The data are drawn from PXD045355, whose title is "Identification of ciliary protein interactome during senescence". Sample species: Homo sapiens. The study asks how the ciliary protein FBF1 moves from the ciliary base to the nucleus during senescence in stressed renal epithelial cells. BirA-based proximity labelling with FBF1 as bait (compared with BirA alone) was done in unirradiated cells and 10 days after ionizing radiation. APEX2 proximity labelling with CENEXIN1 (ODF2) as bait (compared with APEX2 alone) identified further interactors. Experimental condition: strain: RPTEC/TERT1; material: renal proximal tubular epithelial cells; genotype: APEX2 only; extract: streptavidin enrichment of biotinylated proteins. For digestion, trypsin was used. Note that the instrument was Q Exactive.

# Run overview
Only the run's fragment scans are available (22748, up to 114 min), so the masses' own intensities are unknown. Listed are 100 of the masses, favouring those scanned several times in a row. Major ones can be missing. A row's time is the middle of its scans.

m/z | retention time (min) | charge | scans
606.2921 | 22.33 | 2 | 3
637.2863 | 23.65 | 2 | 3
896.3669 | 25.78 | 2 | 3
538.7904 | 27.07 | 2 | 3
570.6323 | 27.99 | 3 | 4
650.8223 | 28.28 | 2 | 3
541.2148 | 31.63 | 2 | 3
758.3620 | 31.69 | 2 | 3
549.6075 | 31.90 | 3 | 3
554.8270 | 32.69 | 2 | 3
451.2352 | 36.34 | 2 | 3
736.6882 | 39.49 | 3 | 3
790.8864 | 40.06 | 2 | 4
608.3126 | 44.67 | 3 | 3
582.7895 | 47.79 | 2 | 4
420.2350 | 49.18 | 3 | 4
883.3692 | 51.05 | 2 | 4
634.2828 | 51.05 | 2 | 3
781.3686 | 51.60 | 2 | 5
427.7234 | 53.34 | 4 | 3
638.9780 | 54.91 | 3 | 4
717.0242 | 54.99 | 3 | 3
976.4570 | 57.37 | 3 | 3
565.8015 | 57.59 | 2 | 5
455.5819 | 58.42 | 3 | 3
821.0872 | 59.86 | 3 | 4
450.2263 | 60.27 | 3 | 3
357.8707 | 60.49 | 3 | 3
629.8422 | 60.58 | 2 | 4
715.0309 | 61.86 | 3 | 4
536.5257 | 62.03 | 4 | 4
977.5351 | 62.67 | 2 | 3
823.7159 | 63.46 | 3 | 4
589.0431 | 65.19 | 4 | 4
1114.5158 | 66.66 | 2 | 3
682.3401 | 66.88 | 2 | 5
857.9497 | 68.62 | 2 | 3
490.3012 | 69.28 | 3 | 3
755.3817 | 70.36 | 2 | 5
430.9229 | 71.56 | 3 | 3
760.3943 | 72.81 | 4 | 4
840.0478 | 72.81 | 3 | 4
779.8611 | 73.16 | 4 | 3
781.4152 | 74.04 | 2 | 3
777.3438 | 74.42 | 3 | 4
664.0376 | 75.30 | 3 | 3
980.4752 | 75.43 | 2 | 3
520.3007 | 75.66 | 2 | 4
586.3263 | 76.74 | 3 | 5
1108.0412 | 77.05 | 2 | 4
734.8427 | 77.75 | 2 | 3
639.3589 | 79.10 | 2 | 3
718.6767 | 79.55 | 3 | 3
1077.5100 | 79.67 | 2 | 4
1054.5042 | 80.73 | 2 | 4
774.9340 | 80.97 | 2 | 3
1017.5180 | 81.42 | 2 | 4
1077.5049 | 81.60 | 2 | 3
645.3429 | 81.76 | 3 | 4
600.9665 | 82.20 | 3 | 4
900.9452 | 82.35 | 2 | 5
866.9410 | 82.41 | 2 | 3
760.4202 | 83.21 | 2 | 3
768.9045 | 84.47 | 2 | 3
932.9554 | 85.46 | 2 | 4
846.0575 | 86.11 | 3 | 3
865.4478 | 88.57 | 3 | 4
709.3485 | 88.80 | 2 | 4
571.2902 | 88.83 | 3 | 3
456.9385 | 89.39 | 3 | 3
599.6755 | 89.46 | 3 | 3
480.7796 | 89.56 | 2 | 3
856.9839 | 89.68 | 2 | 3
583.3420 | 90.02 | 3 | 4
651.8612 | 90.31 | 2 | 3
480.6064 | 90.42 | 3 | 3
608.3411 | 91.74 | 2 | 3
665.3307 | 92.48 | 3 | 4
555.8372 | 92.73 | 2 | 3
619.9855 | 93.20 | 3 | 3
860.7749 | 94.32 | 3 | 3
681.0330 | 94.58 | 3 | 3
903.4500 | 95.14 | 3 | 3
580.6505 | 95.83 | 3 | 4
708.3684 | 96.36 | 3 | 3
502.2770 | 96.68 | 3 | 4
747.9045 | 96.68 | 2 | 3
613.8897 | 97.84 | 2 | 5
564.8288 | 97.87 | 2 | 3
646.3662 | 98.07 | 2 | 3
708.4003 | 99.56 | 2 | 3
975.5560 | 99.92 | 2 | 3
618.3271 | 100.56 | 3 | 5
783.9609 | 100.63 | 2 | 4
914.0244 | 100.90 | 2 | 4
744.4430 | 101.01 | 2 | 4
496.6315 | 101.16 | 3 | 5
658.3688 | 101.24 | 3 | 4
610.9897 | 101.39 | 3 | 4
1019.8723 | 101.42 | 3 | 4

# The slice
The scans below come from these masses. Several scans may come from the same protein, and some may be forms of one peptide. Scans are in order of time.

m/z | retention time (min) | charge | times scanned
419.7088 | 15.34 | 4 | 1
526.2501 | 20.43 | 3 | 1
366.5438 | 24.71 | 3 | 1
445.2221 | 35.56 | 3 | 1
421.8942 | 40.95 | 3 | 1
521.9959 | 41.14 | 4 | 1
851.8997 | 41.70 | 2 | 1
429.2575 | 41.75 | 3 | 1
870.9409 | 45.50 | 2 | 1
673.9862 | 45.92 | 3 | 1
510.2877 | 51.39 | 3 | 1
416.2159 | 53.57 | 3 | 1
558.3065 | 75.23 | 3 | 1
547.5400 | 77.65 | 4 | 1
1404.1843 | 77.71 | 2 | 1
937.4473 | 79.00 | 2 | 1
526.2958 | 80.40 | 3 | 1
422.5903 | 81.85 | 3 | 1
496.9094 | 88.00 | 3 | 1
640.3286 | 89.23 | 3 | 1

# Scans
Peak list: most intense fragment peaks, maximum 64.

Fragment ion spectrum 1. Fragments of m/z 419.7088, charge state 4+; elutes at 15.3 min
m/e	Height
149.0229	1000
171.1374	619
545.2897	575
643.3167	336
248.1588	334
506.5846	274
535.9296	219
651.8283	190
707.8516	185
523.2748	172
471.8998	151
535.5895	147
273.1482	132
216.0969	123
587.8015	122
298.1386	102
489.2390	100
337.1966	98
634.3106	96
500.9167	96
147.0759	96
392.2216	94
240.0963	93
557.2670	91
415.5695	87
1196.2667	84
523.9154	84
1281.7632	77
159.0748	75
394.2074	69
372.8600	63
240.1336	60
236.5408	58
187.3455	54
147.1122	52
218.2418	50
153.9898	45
Suggested sequence: ASSQQEKEDKPAETK
Match probability: 0.99
What each peak is: y1 +K (147.1122); y2 +T (248.1588); y5 +PAE (545.2897); y5^2 (273.1482); y6^2 +K (337.1966); y9^2 +KED (523.2748); y10^2 +E (587.8015); y11^2 +Q (651.8283); y13^3 +SQ (506.5846); y14^3 +S (535.5895); b2 +AS (159.0748); y11-NH3^2 (643.3167); b10-H2O^2 (557.2670); internal SQ (216.0969); internal PAE (298.1386)

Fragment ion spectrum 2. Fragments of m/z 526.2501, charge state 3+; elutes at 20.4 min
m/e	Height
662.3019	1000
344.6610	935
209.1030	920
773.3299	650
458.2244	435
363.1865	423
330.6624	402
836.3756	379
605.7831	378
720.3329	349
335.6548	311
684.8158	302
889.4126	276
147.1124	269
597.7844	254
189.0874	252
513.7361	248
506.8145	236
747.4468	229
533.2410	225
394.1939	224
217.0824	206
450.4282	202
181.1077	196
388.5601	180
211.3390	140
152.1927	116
Suggested sequence: HASAPSHVQPSDSEK
Match probability: 0.99
What each peak is: y1 +K (147.1124); y3 +SE (363.1865); y6 +PSD (662.3019); y8 +VQ (889.4126); y9^2 +H (513.7361); y11^2 +PS (605.7831); y13^2 +SA (684.8158); y14^2 +A (720.3329); b2 +HA (209.1030); b7^2 (344.6610); b8^2 +V (394.1939); b9^2 +Q (458.2244); y7-NH3 (773.3299); b6-H2O (533.2410); b7-H2O^2 (335.6548); a2 (181.1077); internal SE-CO (189.0874); internal SE (217.0824)

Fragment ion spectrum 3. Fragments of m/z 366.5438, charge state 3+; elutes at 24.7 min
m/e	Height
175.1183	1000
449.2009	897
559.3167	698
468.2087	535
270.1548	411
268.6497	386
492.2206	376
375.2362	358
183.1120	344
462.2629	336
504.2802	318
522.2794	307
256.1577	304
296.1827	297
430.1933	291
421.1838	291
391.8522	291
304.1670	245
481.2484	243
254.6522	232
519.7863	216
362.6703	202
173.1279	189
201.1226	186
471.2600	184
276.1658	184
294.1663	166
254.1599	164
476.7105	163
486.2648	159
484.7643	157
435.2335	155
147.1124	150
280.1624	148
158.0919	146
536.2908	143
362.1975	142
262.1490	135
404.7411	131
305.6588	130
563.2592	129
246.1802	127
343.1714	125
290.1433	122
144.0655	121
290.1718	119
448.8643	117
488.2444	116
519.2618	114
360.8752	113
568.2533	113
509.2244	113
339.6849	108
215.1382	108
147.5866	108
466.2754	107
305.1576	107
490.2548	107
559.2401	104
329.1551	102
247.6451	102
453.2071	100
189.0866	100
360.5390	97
Suggested sequence: RRPEPSLSR
Match probability: 0.99
What each peak is: y1 +R (175.1183); y2 +S (262.1490); y3 +L (375.2362); y4 +S (462.2629); y5 +P (559.3167); y5^2 (280.1624); y8^2 +RPE (471.2600); b4^2 (270.1548); b6^2 +PS (362.1975); y1-NH3 (158.0919); b2-NH3 (296.1827); b4-NH3 (522.2794); p-H2O^3 (360.5390); p-H2O^3 iso1 (360.8752)

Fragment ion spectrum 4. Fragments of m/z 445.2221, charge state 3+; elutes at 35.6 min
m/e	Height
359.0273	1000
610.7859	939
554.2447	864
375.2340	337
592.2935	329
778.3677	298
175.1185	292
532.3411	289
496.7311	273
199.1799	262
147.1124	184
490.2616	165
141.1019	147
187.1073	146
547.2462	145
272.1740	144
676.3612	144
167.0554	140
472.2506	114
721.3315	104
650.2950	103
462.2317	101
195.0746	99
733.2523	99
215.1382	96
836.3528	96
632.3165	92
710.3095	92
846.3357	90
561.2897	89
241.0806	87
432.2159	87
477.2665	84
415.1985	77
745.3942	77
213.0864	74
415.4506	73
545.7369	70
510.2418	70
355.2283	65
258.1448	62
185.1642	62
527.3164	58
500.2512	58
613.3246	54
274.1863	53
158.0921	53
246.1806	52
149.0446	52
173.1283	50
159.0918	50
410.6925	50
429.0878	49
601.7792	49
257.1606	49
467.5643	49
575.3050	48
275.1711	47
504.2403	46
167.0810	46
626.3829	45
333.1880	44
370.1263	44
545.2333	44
Suggested sequence: LLDRDAC(cam)DTVR
Match probability: 0.99
What each peak is: y1 +R (175.1185); y2 +V (274.1863); y3 +T (375.2340); y4 +D (490.2616); y5 +C(cam) (650.2950); y6 +A (721.3315); y7 +D (836.3528); y8^2 +R (496.7311); y9^2 +D (554.2447); y10^2 +L (610.7859); b5 (613.3246); y1-NH3 (158.0921); y2-NH3 (257.1606); y4-H2O (472.2506); y9-NH3^2 (545.7369); y10-H2O^2 (601.7792); a2 (199.1799)

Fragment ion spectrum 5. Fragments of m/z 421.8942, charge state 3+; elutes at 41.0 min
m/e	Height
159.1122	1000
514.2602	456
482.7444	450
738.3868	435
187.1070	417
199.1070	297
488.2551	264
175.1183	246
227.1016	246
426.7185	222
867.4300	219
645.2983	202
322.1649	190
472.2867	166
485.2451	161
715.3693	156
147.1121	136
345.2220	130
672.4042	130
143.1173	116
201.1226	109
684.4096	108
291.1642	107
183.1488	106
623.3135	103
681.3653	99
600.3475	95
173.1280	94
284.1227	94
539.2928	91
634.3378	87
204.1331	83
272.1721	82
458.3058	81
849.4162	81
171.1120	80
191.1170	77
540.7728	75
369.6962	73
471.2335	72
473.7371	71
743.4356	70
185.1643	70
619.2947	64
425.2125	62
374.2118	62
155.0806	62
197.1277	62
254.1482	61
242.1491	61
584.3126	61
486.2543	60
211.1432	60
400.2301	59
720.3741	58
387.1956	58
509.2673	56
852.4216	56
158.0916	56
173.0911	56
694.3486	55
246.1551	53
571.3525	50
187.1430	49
Suggested sequence: SVLPEGPVGHSGK
Match probability: 0.99
What each peak is: y1 +K (147.1121); y2 +G (204.1331); y3 +S (291.1642); y5 +GH (485.2451); y6 +V (584.3126); y7 +P (681.3653); y8 +G (738.3868); y8^2 (369.6962); y9 +E (867.4300); y10^2 +P (482.7444); y10^3 (322.1649); b2 +SV (187.1070); y8-H2O (720.3741); y9-H2O (849.4162); y9-H2O^2 (425.2125); y10-H2O^2 (473.7371); a2 (159.1122); internal GP (155.0806); internal LP-CO (183.1488); internal PV (197.1277); internal PE-CO (199.1070); internal LP (211.1432); internal PE (227.1016); internal GPV (254.1482); internal PEG (284.1227)

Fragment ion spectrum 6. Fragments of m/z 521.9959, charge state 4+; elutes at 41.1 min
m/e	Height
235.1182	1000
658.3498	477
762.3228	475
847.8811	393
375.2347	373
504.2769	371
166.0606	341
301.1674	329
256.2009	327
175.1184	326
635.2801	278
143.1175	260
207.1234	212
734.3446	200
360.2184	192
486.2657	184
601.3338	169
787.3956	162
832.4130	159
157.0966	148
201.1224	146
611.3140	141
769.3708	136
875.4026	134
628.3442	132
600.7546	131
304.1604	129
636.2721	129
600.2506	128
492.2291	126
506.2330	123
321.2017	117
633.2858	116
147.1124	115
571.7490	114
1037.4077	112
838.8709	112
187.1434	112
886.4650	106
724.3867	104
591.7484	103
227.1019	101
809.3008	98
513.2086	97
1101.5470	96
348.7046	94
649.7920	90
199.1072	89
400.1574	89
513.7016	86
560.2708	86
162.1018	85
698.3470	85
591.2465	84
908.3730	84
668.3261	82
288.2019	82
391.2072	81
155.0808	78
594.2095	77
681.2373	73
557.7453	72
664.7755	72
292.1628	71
Suggested sequence: GVPHPEDDHSQVEGPESLR
Match probability: 0.99
What each peak is: y1 +R (175.1184); y2 +L (288.2019); y3 +S (375.2347); y4 +E (504.2769); y5 +P (601.3338); y5^2 (301.1674); y6 +G (658.3498); y7 +E (787.3956); y8 +V (886.4650); y10 +SQ (1101.5470); y15^2 (847.8811); b2 +GV (157.0966); b4 +PH (391.2072); b11^2 (600.2506); b12^2 +V (649.7920); y4-H2O (486.2657); y5-H2O^2 (292.1628); y15-H2O^2 (838.8709); b11-H2O^2 (591.2465); b11-NH3^2 (591.7484); internal PEDDH (594.2095); b11^2 iso1 (600.7546)

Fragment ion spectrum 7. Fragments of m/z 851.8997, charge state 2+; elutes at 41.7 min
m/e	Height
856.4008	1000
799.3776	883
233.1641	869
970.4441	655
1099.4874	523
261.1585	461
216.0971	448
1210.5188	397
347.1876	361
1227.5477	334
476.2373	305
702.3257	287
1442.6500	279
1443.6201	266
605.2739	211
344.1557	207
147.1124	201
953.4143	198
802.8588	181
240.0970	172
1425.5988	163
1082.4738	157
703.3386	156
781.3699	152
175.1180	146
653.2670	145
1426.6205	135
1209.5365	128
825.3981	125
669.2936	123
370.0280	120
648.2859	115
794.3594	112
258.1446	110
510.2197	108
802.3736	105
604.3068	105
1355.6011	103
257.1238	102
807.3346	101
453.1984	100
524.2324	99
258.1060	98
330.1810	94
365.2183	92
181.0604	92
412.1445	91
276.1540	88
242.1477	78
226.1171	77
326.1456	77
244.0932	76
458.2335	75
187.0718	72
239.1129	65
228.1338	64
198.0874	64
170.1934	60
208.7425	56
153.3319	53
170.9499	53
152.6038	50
Suggested sequence: LFSQQENGPPEEAEK
Match probability: 0.99
What each peak is: y1 +K (147.1124); y2 +E (276.1540); y3 +A (347.1876); y4 +E (476.2373); y5 +E (605.2739); y6 +P (702.3257); y7 +P (799.3776); y8 +G (856.4008); y9 +N (970.4441); y10 +E (1099.4874); y12 +QQ (1355.6011); y13 +S (1442.6500); b2 +LF (261.1585); b5 +SQQ (604.3068); b11 (1227.5477); y2-H2O (258.1446); y7-H2O (781.3699); y9-NH3 (953.4143); y12-H2O^2 (669.2936); y13-NH3 (1425.5988); b3-H2O (330.1810); b4-H2O (458.2335); b11-H2O (1209.5365); b11-NH3 (1210.5188); a2 (233.1641); internal SQ-H2O (198.0874); internal SQ (216.0971); internal QE-H2O (240.0970); internal EN (244.0932); internal QQ (257.1238); internal QE (258.1060); internal SQQ-H2O (326.1456); internal SQQ (344.1557); internal PPEE (453.1984); internal PPEEA (524.2324)

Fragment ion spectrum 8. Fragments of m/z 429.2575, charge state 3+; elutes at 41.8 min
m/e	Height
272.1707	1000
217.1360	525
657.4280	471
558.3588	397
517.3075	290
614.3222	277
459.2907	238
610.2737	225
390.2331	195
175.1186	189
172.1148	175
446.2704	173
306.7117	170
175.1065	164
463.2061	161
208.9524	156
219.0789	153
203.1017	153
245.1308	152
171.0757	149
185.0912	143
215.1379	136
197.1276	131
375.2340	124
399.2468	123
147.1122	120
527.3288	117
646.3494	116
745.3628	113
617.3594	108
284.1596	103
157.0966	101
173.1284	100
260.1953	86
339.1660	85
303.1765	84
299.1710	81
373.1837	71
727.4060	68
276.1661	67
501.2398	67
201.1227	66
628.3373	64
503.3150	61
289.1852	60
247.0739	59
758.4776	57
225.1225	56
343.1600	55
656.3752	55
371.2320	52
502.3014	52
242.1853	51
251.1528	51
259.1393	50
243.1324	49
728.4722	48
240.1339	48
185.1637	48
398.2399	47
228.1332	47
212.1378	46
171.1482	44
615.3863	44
Suggested sequence: RKLELEAAVTR
Match probability: 0.90
What each peak is: y1 +R (175.1186); y2 +T (276.1661); y3 +V (375.2340); y4 +A (446.2704); y5 +A (517.3075); y6 +E (646.3494); b4 (527.3288); y2-NH3 (259.1393); y6-H2O (628.3373)
Likely interfering peptide: ELNITAAK (2+, m/z 430.25): y1 (147.1122); b2 (243.1324); y3 (289.1852); y4 (390.2331); y5 (503.3150); y6 (617.3594)

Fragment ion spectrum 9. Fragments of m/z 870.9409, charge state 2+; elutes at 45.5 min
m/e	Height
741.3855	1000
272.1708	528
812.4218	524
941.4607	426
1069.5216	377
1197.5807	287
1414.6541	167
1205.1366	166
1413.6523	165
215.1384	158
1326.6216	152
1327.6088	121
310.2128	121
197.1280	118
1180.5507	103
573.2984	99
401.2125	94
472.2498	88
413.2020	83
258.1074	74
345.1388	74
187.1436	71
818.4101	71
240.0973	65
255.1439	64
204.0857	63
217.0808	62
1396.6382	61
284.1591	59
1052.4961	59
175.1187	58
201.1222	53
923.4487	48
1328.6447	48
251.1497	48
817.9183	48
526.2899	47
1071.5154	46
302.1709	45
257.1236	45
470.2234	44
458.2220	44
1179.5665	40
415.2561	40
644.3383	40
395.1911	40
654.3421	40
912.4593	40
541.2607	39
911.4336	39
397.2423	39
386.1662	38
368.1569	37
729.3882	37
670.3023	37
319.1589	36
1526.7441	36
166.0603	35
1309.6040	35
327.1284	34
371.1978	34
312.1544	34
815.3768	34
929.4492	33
Suggested sequence: LTLSEQQEAPATAEPR
Match probability: 0.99
What each peak is: y1 +R (175.1187); y2 +P (272.1708); y3 +E (401.2125); y4 +A (472.2498); y5 +T (573.2984); y6 +A (644.3383); y7 +P (741.3855); y8 +A (812.4218); y9 +E (941.4607); y10 +Q (1069.5216); y11 +Q (1197.5807); y12 +E (1326.6216); y13 +S (1413.6523); y14 +L (1526.7441); b2 +LT (215.1384); b4 +LS (415.2561); b8 (929.4492); y2-NH3 (255.1439); y9-H2O (923.4487); y10-NH3 (1052.4961); y11-H2O (1179.5665); y11-NH3 (1180.5507); y12-NH3 (1309.6040); y13-NH3 (1396.6382); b2-H2O (197.1280); b3-H2O (310.2128); b4-H2O (397.2423); b5-H2O (526.2899); b6-H2O (654.3421); b8-H2O (911.4336); a2 (187.1436); internal LS (201.1222); internal SE (217.0808); internal EQ-H2O (240.0973); internal QQ (257.1236); internal EQ (258.1074); internal TLS-H2O (284.1591); internal TLS (302.1709); internal SEQ-H2O (327.1284); internal SEQ (345.1388); internal EQQ-H2O (368.1569); internal EQQ (386.1662); internal LSEQ (458.2220); internal PATAE (470.2234); y13 iso1 (1414.6541)

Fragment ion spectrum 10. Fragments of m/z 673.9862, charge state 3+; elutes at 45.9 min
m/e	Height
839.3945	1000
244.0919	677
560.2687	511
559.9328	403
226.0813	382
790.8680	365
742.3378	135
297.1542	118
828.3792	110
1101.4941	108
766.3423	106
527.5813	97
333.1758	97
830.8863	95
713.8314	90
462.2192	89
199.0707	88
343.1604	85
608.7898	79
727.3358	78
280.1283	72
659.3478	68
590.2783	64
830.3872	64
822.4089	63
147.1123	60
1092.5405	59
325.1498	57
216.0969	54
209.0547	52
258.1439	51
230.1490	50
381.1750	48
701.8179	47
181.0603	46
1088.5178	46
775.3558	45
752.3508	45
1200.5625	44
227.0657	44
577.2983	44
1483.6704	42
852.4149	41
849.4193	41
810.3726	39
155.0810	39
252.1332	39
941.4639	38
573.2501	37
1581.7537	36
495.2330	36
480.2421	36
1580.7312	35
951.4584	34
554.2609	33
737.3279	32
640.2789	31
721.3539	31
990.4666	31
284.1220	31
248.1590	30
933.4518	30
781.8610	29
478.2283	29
Suggested sequence: ENVPPGPEVC(cam)ITHQEGEK
Match probability: 0.99
What each peak is: y1 +K (147.1123); y3 +GE (333.1758); y4 +E (462.2192); y5 +Q (590.2783); y6 +H (727.3358); y7 +T (828.3792); y8 +I (941.4639); y9 +C(cam) (1101.4941); y10 +V (1200.5625); y12^2 +PE (713.8314); y13 +G (1483.6704); y13^2 (742.3378); y14 +P (1580.7312); y14^2 (790.8680); y15^2 +P (839.3945); y15^3 (559.9328); b2 +EN (244.0919); b3 +V (343.1604); y2-H2O (258.1439); y5-NH3 (573.2501); y7-H2O (810.3726); y14-H2O^2 (781.8610); y15-H2O^2 (830.3872); y15-NH3^2 (830.8863); b2-H2O (226.0813); b2-NH3 (227.0657); b3-H2O (325.1498); a2 (216.0969); internal PG (155.0810); internal PPG (252.1332); internal GPE (284.1220); internal PGPE (381.1750); internal PPGPE (478.2283); internal PGPEV (480.2421); internal PPGPEV (577.2983); y15^3 iso1 (560.2687)

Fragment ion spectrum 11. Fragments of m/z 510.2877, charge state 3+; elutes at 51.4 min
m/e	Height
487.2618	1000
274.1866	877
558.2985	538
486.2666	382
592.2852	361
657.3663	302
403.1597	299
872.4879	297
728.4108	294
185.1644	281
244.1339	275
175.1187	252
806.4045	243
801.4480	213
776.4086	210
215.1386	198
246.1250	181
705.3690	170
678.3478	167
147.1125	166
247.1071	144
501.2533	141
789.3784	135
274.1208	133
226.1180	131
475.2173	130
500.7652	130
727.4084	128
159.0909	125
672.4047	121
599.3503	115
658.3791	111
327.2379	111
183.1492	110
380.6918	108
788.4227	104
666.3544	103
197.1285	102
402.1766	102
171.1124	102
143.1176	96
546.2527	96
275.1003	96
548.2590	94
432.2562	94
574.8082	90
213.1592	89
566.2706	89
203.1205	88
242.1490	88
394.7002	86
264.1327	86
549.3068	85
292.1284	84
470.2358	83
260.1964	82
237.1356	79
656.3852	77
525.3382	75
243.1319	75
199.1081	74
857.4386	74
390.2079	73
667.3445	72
Suggested sequence: KVVPTFEAVAPQSR
Match probability: 0.99
What each peak is: y1 +R (175.1187); y3 +QS (390.2079); y4 +P (487.2618); y4^2 (244.1339); y5 +A (558.2985); y6 +V (657.3663); y8 +EA (857.4386); b3 +KVV (327.2379); b5 +PT (525.3382); b6 +F (672.4047); b7 +E (801.4480); b8 +A (872.4879); y4-NH3 (470.2358); internal AVA (242.1490); internal PTFE (475.2173); internal PTFEA (546.2527)

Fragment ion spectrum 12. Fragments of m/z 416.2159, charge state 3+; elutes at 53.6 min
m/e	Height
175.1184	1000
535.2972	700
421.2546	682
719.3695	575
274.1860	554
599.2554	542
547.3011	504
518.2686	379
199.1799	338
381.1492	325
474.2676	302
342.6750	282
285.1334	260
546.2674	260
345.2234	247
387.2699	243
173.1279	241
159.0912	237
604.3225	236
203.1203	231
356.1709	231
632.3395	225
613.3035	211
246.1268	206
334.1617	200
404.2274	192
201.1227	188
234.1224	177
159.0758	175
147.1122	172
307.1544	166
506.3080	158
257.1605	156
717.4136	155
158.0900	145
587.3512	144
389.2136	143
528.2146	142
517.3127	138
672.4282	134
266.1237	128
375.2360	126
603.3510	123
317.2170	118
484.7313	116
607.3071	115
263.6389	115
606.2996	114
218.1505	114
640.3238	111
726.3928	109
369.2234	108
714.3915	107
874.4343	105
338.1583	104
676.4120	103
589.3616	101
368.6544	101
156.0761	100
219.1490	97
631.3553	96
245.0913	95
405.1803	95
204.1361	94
Suggested sequence: AFHQDLNFVR
Match probability: 0.99
What each peak is: y1 +R (175.1184); y2 +V (274.1860); y3 +F (421.2546); y4 +N (535.2972); b3 +AFH (356.1709); b5 +QD (599.2554); y1-NH3 (158.0900); y2-NH3 (257.1605); y3-NH3 (404.2274); y4-NH3 (518.2686); y5-NH3 (631.3553); y7-NH3 (874.4343); b3-H2O (338.1583); b7-NH3^2 (405.1803); internal HQD (381.1492); internal LNFV (474.2676); internal FHQD (528.2146)

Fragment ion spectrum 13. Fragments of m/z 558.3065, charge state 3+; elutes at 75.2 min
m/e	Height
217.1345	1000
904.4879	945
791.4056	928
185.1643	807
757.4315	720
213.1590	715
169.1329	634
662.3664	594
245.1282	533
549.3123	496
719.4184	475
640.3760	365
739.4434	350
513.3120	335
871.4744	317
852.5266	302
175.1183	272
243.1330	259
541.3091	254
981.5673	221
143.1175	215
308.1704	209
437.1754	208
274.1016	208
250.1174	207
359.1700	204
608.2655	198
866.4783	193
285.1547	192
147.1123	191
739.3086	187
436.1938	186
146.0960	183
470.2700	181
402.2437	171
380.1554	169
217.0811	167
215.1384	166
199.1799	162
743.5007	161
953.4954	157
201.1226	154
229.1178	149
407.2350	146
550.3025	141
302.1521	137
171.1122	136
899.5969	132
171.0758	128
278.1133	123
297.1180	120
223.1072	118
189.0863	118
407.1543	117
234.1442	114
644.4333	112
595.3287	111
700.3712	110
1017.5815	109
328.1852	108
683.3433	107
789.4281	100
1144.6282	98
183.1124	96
Suggested sequence: IMGINYEIVVAHVSK
Match probability: 0.99
What each peak is: y1 +K (147.1123); y2 +S (234.1442); y4 +HV (470.2700); y5 +A (541.3091); y6 +V (640.3760); y7 +V (739.4434); y8 +I (852.5266); y9 +E (981.5673); y10 +Y (1144.6282); b2 +IM (245.1282); b3 +G (302.1521); a2 (217.1345); internal GIN (285.1547); internal VAH (308.1704); internal NYE (407.1543); internal VVAH (407.2350)
Likely interfering peptide: VLIEILC(cam)TR (2+, m/z 558.83): y1 (175.1183); b2 (213.1590); y3 (436.1938); y5 (662.3664); y6 (791.4056); y7 (904.4879)

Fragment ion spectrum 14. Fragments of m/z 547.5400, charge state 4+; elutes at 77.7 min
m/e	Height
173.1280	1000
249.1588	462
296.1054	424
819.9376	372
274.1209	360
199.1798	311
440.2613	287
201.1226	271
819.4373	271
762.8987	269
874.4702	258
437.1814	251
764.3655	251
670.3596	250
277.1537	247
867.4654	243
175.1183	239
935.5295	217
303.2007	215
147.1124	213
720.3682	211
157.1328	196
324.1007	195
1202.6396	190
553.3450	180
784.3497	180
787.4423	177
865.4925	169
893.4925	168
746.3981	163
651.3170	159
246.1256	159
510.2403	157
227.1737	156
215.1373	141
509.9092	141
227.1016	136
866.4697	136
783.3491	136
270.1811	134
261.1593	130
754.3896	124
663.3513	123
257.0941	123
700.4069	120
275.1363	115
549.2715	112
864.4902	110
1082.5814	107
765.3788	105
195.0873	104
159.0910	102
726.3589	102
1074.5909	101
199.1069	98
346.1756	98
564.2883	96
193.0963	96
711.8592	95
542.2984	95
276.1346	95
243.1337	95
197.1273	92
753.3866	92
Suggested sequence: LC(cam)YLIGQHGASLSSFLHGVK
Match probability: 0.99
What each peak is: y1 +K (147.1124); y3 +GV (303.2007); y4 +H (440.2613); y5 +L (553.3450); y6 +F (700.4069); y7 +S (787.4423); y8 +S (874.4702); y10 +SL (1074.5909); y12 +GA (1202.6396); y13^2 +H (670.3596); y15^2 +GQ (762.8987); y16^2 +I (819.4373); b2 +LC(cam) (274.1209); b3 +Y (437.1814); b5 +LI (663.3513); b6 +G (720.3682); y15-NH3^2 (754.3896); y17-NH3^2 (867.4654); a2 (246.1256); y16^2 iso1 (819.9376)

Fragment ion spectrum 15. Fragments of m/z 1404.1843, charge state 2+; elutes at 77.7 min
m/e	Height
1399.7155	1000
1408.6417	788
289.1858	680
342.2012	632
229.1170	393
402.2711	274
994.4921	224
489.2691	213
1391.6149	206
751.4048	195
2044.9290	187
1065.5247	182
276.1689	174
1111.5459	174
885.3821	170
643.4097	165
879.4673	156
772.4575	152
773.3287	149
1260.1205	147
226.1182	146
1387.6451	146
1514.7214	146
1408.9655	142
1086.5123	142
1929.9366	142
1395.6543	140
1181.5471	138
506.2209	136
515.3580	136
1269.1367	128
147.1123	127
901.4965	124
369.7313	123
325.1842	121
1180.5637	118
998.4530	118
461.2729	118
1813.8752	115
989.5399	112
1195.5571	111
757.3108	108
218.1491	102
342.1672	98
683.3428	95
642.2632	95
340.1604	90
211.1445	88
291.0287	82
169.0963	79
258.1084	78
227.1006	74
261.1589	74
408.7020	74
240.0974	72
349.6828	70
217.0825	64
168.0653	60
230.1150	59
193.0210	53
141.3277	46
Suggested sequence: VELFFKDDANNDPQWSEEQLIAAK
Match probability: 0.99
What each peak is: y1 +K (147.1123); y2 +A (218.1491); y3 +A (289.1858); y4 +I (402.2711); y5 +L (515.3580); y6 +Q (643.4097); y7 +E (772.4575); y8 +E (901.4965); y12 (1399.7155); y13 +D (1514.7214); y16 +ANN (1813.8752); y19^2 +KDD (1086.5123); b2 +VE (229.1170); b3 +L (342.2012); b4 +F (489.2691); b7 +FKD (879.4673); b8 +D (994.4921); b9 +A (1065.5247); b12 +NND (1408.6417); b12-NH3 (1391.6149); a4 (461.2729); p-NH3^2 (1395.6543); internal SE (217.0825); internal PQ (226.1182); internal EQ-CO (230.1150); internal EQ-H2O (240.0974); internal EQ (258.1084); internal LF (261.1589); internal FK (276.1689); internal FKDD (506.2209); internal PQWSEE (757.3108)

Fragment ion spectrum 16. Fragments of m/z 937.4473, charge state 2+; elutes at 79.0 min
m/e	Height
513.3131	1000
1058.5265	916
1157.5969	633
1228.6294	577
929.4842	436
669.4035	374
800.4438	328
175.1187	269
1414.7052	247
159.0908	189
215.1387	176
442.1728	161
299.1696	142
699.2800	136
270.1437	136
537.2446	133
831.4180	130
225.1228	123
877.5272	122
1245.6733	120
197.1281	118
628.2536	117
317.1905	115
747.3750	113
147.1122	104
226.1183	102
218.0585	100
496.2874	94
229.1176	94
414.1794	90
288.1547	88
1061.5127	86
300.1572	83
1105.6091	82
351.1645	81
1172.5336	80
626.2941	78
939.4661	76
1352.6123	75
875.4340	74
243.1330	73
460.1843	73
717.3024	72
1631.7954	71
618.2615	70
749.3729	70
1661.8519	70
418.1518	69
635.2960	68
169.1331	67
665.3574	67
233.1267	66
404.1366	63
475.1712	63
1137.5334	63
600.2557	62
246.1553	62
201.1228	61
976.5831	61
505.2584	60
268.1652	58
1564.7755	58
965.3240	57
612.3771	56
Suggested sequence: ELGC(cam)WAVEEMGVPVAAR
Match probability: 0.99
What each peak is: y1 +R (175.1187); y2 +A (246.1553); y3 +A (317.1905); y5 +PV (513.3131); y6 +V (612.3771); y7 +G (669.4035); y8 +M (800.4438); y9 +E (929.4842); y10 +E (1058.5265); y11 +V (1157.5969); y12 +A (1228.6294); y13 +W (1414.7052); b2 +EL (243.1330); b3 +G (300.1572); b4 +C(cam) (460.1843); b6 +WA (717.3024); y5-NH3 (496.2874); b2-H2O (225.1228); b4-H2O (442.1728); b5-H2O (628.2536); a2 (215.1387); internal VP-CO (169.1331); internal VP (197.1281); internal VE-CO (201.1228); internal GC(cam) (218.0585); internal VE (229.1176); internal PVA (268.1652); internal GC(cam)W (404.1366); internal C(cam)WA (418.1518); internal GC(cam)WA (475.1712); imm W (159.0908)

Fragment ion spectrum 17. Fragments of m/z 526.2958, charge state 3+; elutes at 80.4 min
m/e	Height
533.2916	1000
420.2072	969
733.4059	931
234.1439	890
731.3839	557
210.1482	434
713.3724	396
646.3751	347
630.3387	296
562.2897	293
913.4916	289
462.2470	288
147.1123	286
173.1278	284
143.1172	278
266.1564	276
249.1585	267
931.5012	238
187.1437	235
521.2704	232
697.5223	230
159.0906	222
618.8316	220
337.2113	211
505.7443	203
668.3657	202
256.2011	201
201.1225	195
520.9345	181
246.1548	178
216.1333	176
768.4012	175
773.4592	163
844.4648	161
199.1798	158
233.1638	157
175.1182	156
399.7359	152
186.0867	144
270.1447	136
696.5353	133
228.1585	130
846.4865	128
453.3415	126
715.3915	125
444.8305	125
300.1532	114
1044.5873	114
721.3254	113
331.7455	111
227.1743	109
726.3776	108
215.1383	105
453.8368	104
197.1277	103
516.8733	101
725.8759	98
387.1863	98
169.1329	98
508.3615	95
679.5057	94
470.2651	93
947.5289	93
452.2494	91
Suggested sequence: KFWPATLSILGESK
Match probability: 0.99
What each peak is: y1 +K (147.1123); y2 +S (234.1439); y4 +GE (420.2072); y5 +L (533.2916); y6 +I (646.3751); y7 +S (733.4059); y8 +L (846.4865); y9 +T (947.5289); b3 +KFW (462.2470); b5 +PA (630.3387); b6 +T (731.3839); b7 +L (844.4648); b8 +S (931.5012); b9 +I (1044.5873); y2-H2O (216.1333); y7-H2O (715.3915); b6-H2O (713.3724); b8-H2O (913.4916); internal LS-CO (173.1278); internal TL-CO (187.1437); internal TL-H2O (197.1277); internal IL-CO (199.1798); internal LS (201.1225); internal TL (215.1383); internal IL (227.1743); internal PAT (270.1447); internal LGE (300.1532); internal LGES (387.1863); imm W (159.0906)

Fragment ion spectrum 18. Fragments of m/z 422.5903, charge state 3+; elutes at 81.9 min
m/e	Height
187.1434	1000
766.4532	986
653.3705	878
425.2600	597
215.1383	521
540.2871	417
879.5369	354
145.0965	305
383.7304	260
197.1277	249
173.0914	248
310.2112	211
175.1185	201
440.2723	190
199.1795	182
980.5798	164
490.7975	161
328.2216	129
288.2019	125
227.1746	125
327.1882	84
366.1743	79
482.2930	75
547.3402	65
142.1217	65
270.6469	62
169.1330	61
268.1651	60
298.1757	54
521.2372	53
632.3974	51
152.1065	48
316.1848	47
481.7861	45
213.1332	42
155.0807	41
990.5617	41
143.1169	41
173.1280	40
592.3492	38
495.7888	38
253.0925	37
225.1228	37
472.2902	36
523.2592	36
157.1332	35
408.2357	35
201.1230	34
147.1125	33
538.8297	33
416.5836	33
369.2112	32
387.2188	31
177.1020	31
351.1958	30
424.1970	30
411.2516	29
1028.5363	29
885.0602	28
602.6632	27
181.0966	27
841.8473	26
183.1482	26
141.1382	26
Suggested sequence: ATLTLLLDHLR
Match probability: 0.99
What each peak is: y1 +R (175.1185); y2 +L (288.2019); y3 +H (425.2600); y3^2 (213.1332); y4 +D (540.2871); y4^2 (270.6469); y5 +L (653.3705); y5^2 (327.1882); y6 +L (766.4532); y6^2 (383.7304); y7 +L (879.5369); y7^2 (440.2723); y8 +T (980.5798); y8^2 (490.7975); y9^2 +L (547.3402); b2 +AT (173.0914); b4 +LT (387.2188); y3-NH3 (408.2357); y4-NH3 (523.2592); y8-H2O^2 (481.7861); y9-NH3^2 (538.8297); b2-H2O (155.0807); b3-H2O (268.1651); b4-H2O (369.2112); b5-H2O (482.2930); a2 (145.0965); p-H2O^3 (416.5836); internal TL-CO (187.1434); internal TL-H2O (197.1277); internal LL-CO (199.1795); internal TL (215.1383); internal LL (227.1746); internal DH (253.0925); internal TLT-H2O (298.1757); internal LTL-H2O (310.2112); internal TLT (316.1848); internal LTL (328.2216); internal LDH (366.1743)

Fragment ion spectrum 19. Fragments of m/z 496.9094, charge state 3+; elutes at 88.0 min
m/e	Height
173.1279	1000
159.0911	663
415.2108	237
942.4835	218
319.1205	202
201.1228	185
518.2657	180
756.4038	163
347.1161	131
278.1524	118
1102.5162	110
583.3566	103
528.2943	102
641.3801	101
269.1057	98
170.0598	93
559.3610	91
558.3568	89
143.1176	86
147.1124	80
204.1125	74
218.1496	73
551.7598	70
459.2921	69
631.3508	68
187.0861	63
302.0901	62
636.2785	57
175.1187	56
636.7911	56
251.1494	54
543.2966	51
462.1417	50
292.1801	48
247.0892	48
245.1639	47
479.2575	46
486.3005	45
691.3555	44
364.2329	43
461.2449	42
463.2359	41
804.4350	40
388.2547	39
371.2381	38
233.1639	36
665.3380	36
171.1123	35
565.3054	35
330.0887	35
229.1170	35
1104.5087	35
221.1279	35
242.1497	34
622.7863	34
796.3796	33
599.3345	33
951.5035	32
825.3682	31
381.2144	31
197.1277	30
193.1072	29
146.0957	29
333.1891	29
Suggested sequence: SLWC(cam)WDLLHMK
Match probability: 0.99
What each peak is: y1 +K (147.1124); y2 +M (278.1524); y3 +H (415.2108); y4 +L (528.2943); y5 +L (641.3801); y6 +D (756.4038); y7 +W (942.4835); y8 +C(cam) (1102.5162); y8^2 (551.7598); b2 +SL (201.1228); y7-NH3^2 (463.2359); a2 (173.1279); internal DL (229.1170); internal LH (251.1494); internal HM (269.1057); internal WC(cam)-CO (319.1205); internal WC(cam) (347.1161); internal LLH (364.2329); internal C(cam)WD (462.1417); internal DLLH (479.2575); imm W (159.0911)

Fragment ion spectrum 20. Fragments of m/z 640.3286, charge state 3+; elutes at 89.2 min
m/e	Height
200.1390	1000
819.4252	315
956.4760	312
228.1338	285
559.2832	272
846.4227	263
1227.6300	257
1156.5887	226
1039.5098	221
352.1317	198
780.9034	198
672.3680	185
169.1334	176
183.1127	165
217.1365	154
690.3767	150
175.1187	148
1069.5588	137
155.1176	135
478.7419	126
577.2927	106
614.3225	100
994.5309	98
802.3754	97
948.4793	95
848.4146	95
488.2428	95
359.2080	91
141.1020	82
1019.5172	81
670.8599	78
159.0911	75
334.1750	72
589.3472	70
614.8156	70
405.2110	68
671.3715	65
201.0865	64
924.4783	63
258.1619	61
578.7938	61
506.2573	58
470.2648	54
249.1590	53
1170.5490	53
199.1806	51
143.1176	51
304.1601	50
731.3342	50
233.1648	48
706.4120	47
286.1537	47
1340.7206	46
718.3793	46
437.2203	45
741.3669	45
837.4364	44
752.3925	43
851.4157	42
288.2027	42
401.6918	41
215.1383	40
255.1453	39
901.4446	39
Suggested sequence: NIMGYIASLHELATTER
Match probability: 0.99
What each peak is: y1 +R (175.1187); y2 +E (304.1601); y3 +T (405.2110); y4 +T (506.2573); y5 +A (577.2927); y6 +L (690.3767); y7 +E (819.4252); y8 +H (956.4760); y8^2 (478.7419); y9 +L (1069.5588); y10 +S (1156.5887); y11 +A (1227.6300); y11^2 (614.3225); y12 +I (1340.7206); y12^2 (670.8599); y13^2 +Y (752.3925); y14^2 +G (780.9034); y15^2 +M (846.4227); b2 +NI (228.1338); y2-H2O (286.1537); y4-H2O (488.2428); y5-H2O (559.2832); y6-H2O (672.3680); a2 (200.1390); internal GYI (334.1750); internal MGY (352.1317)

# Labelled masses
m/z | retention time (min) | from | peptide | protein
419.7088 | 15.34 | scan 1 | ASSQQEKEDKPAETK | LIMA1
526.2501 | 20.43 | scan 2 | HASAPSHVQPSDSEK | TBC1D4
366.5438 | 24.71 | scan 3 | RRPEPSLSR | FMN2
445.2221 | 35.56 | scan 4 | LLDRDAC(cam)DTVR | HSPBP1
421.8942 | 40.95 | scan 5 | SVLPEGPVGHSGK | MPDZ
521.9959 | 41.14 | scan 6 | GVPHPEDDHSQVEGPESLR | PDXDC1
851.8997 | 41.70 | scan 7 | LFSQQENGPPEEAEK | FMN2
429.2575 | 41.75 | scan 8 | RKLELEAAVTR | HAUS5
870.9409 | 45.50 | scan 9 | LTLSEQQEAPATAEPR | SYDE1
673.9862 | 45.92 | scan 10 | ENVPPGPEVC(cam)ITHQEGEK | LIMA1
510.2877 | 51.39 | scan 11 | KVVPTFEAVAPQSR | HAUS5
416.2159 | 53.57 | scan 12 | AFHQDLNFVR | FADS3
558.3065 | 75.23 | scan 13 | IMGINYEIVVAHVSK | MPDZ
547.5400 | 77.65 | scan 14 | LC(cam)YLIGQHGASLSSFLHGVK | ALS2
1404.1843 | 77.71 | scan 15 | VELFFKDDANNDPQWSEEQLIAAK | PAICS
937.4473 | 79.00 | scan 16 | ELGC(cam)WAVEEMGVPVAAR | HAUS5
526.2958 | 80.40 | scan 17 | KFWPATLSILGESK | ALS2
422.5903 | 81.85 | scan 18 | ATLTLLLDHLR | SYDE1
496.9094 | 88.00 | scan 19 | SLWC(cam)WDLLHMK | HAUS5
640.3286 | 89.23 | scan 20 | NIMGYIASLHELATTER | ALS2

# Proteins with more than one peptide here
- Scans 1 and 10: 2 peptides of LIM domain and actin-binding protein 1 (LIMA1, Q9UHB6). These scans cover residues 307-324 and 512-526 of its 759 residues.
- Scans 3 and 7: 2 peptides of Formin-2 (FMN2, Q9NZ56). These scans cover residues 445-453 and 546-560 of its 1722 residues.
- Scans 5 and 13: 2 peptides of Multiple PDZ domain protein (MPDZ, O75970). These scans cover residues 544-558 and 580-592 of its 2070 residues.
- Scans 8, 11, 16 and 19: 4 peptides of HAUS augmin-like complex subunit 5 (HAUS5, O94927). These scans cover residues 9-25, 76-86, 428-441 and 530-540 of its 633 residues.
- Scans 9 and 18: 2 peptides of Rho GTPase-activating protein SYDE1 (SYDE1, Q6ZW31). These scans cover residues 379-394 and 527-537 of its 735 residues.
- Scans 14, 17 and 20: 3 peptides of Alsin (ALS2, Q96Q42). These scans cover residues 687-703, 745-764 and 1528-1541 of its 1657 residues.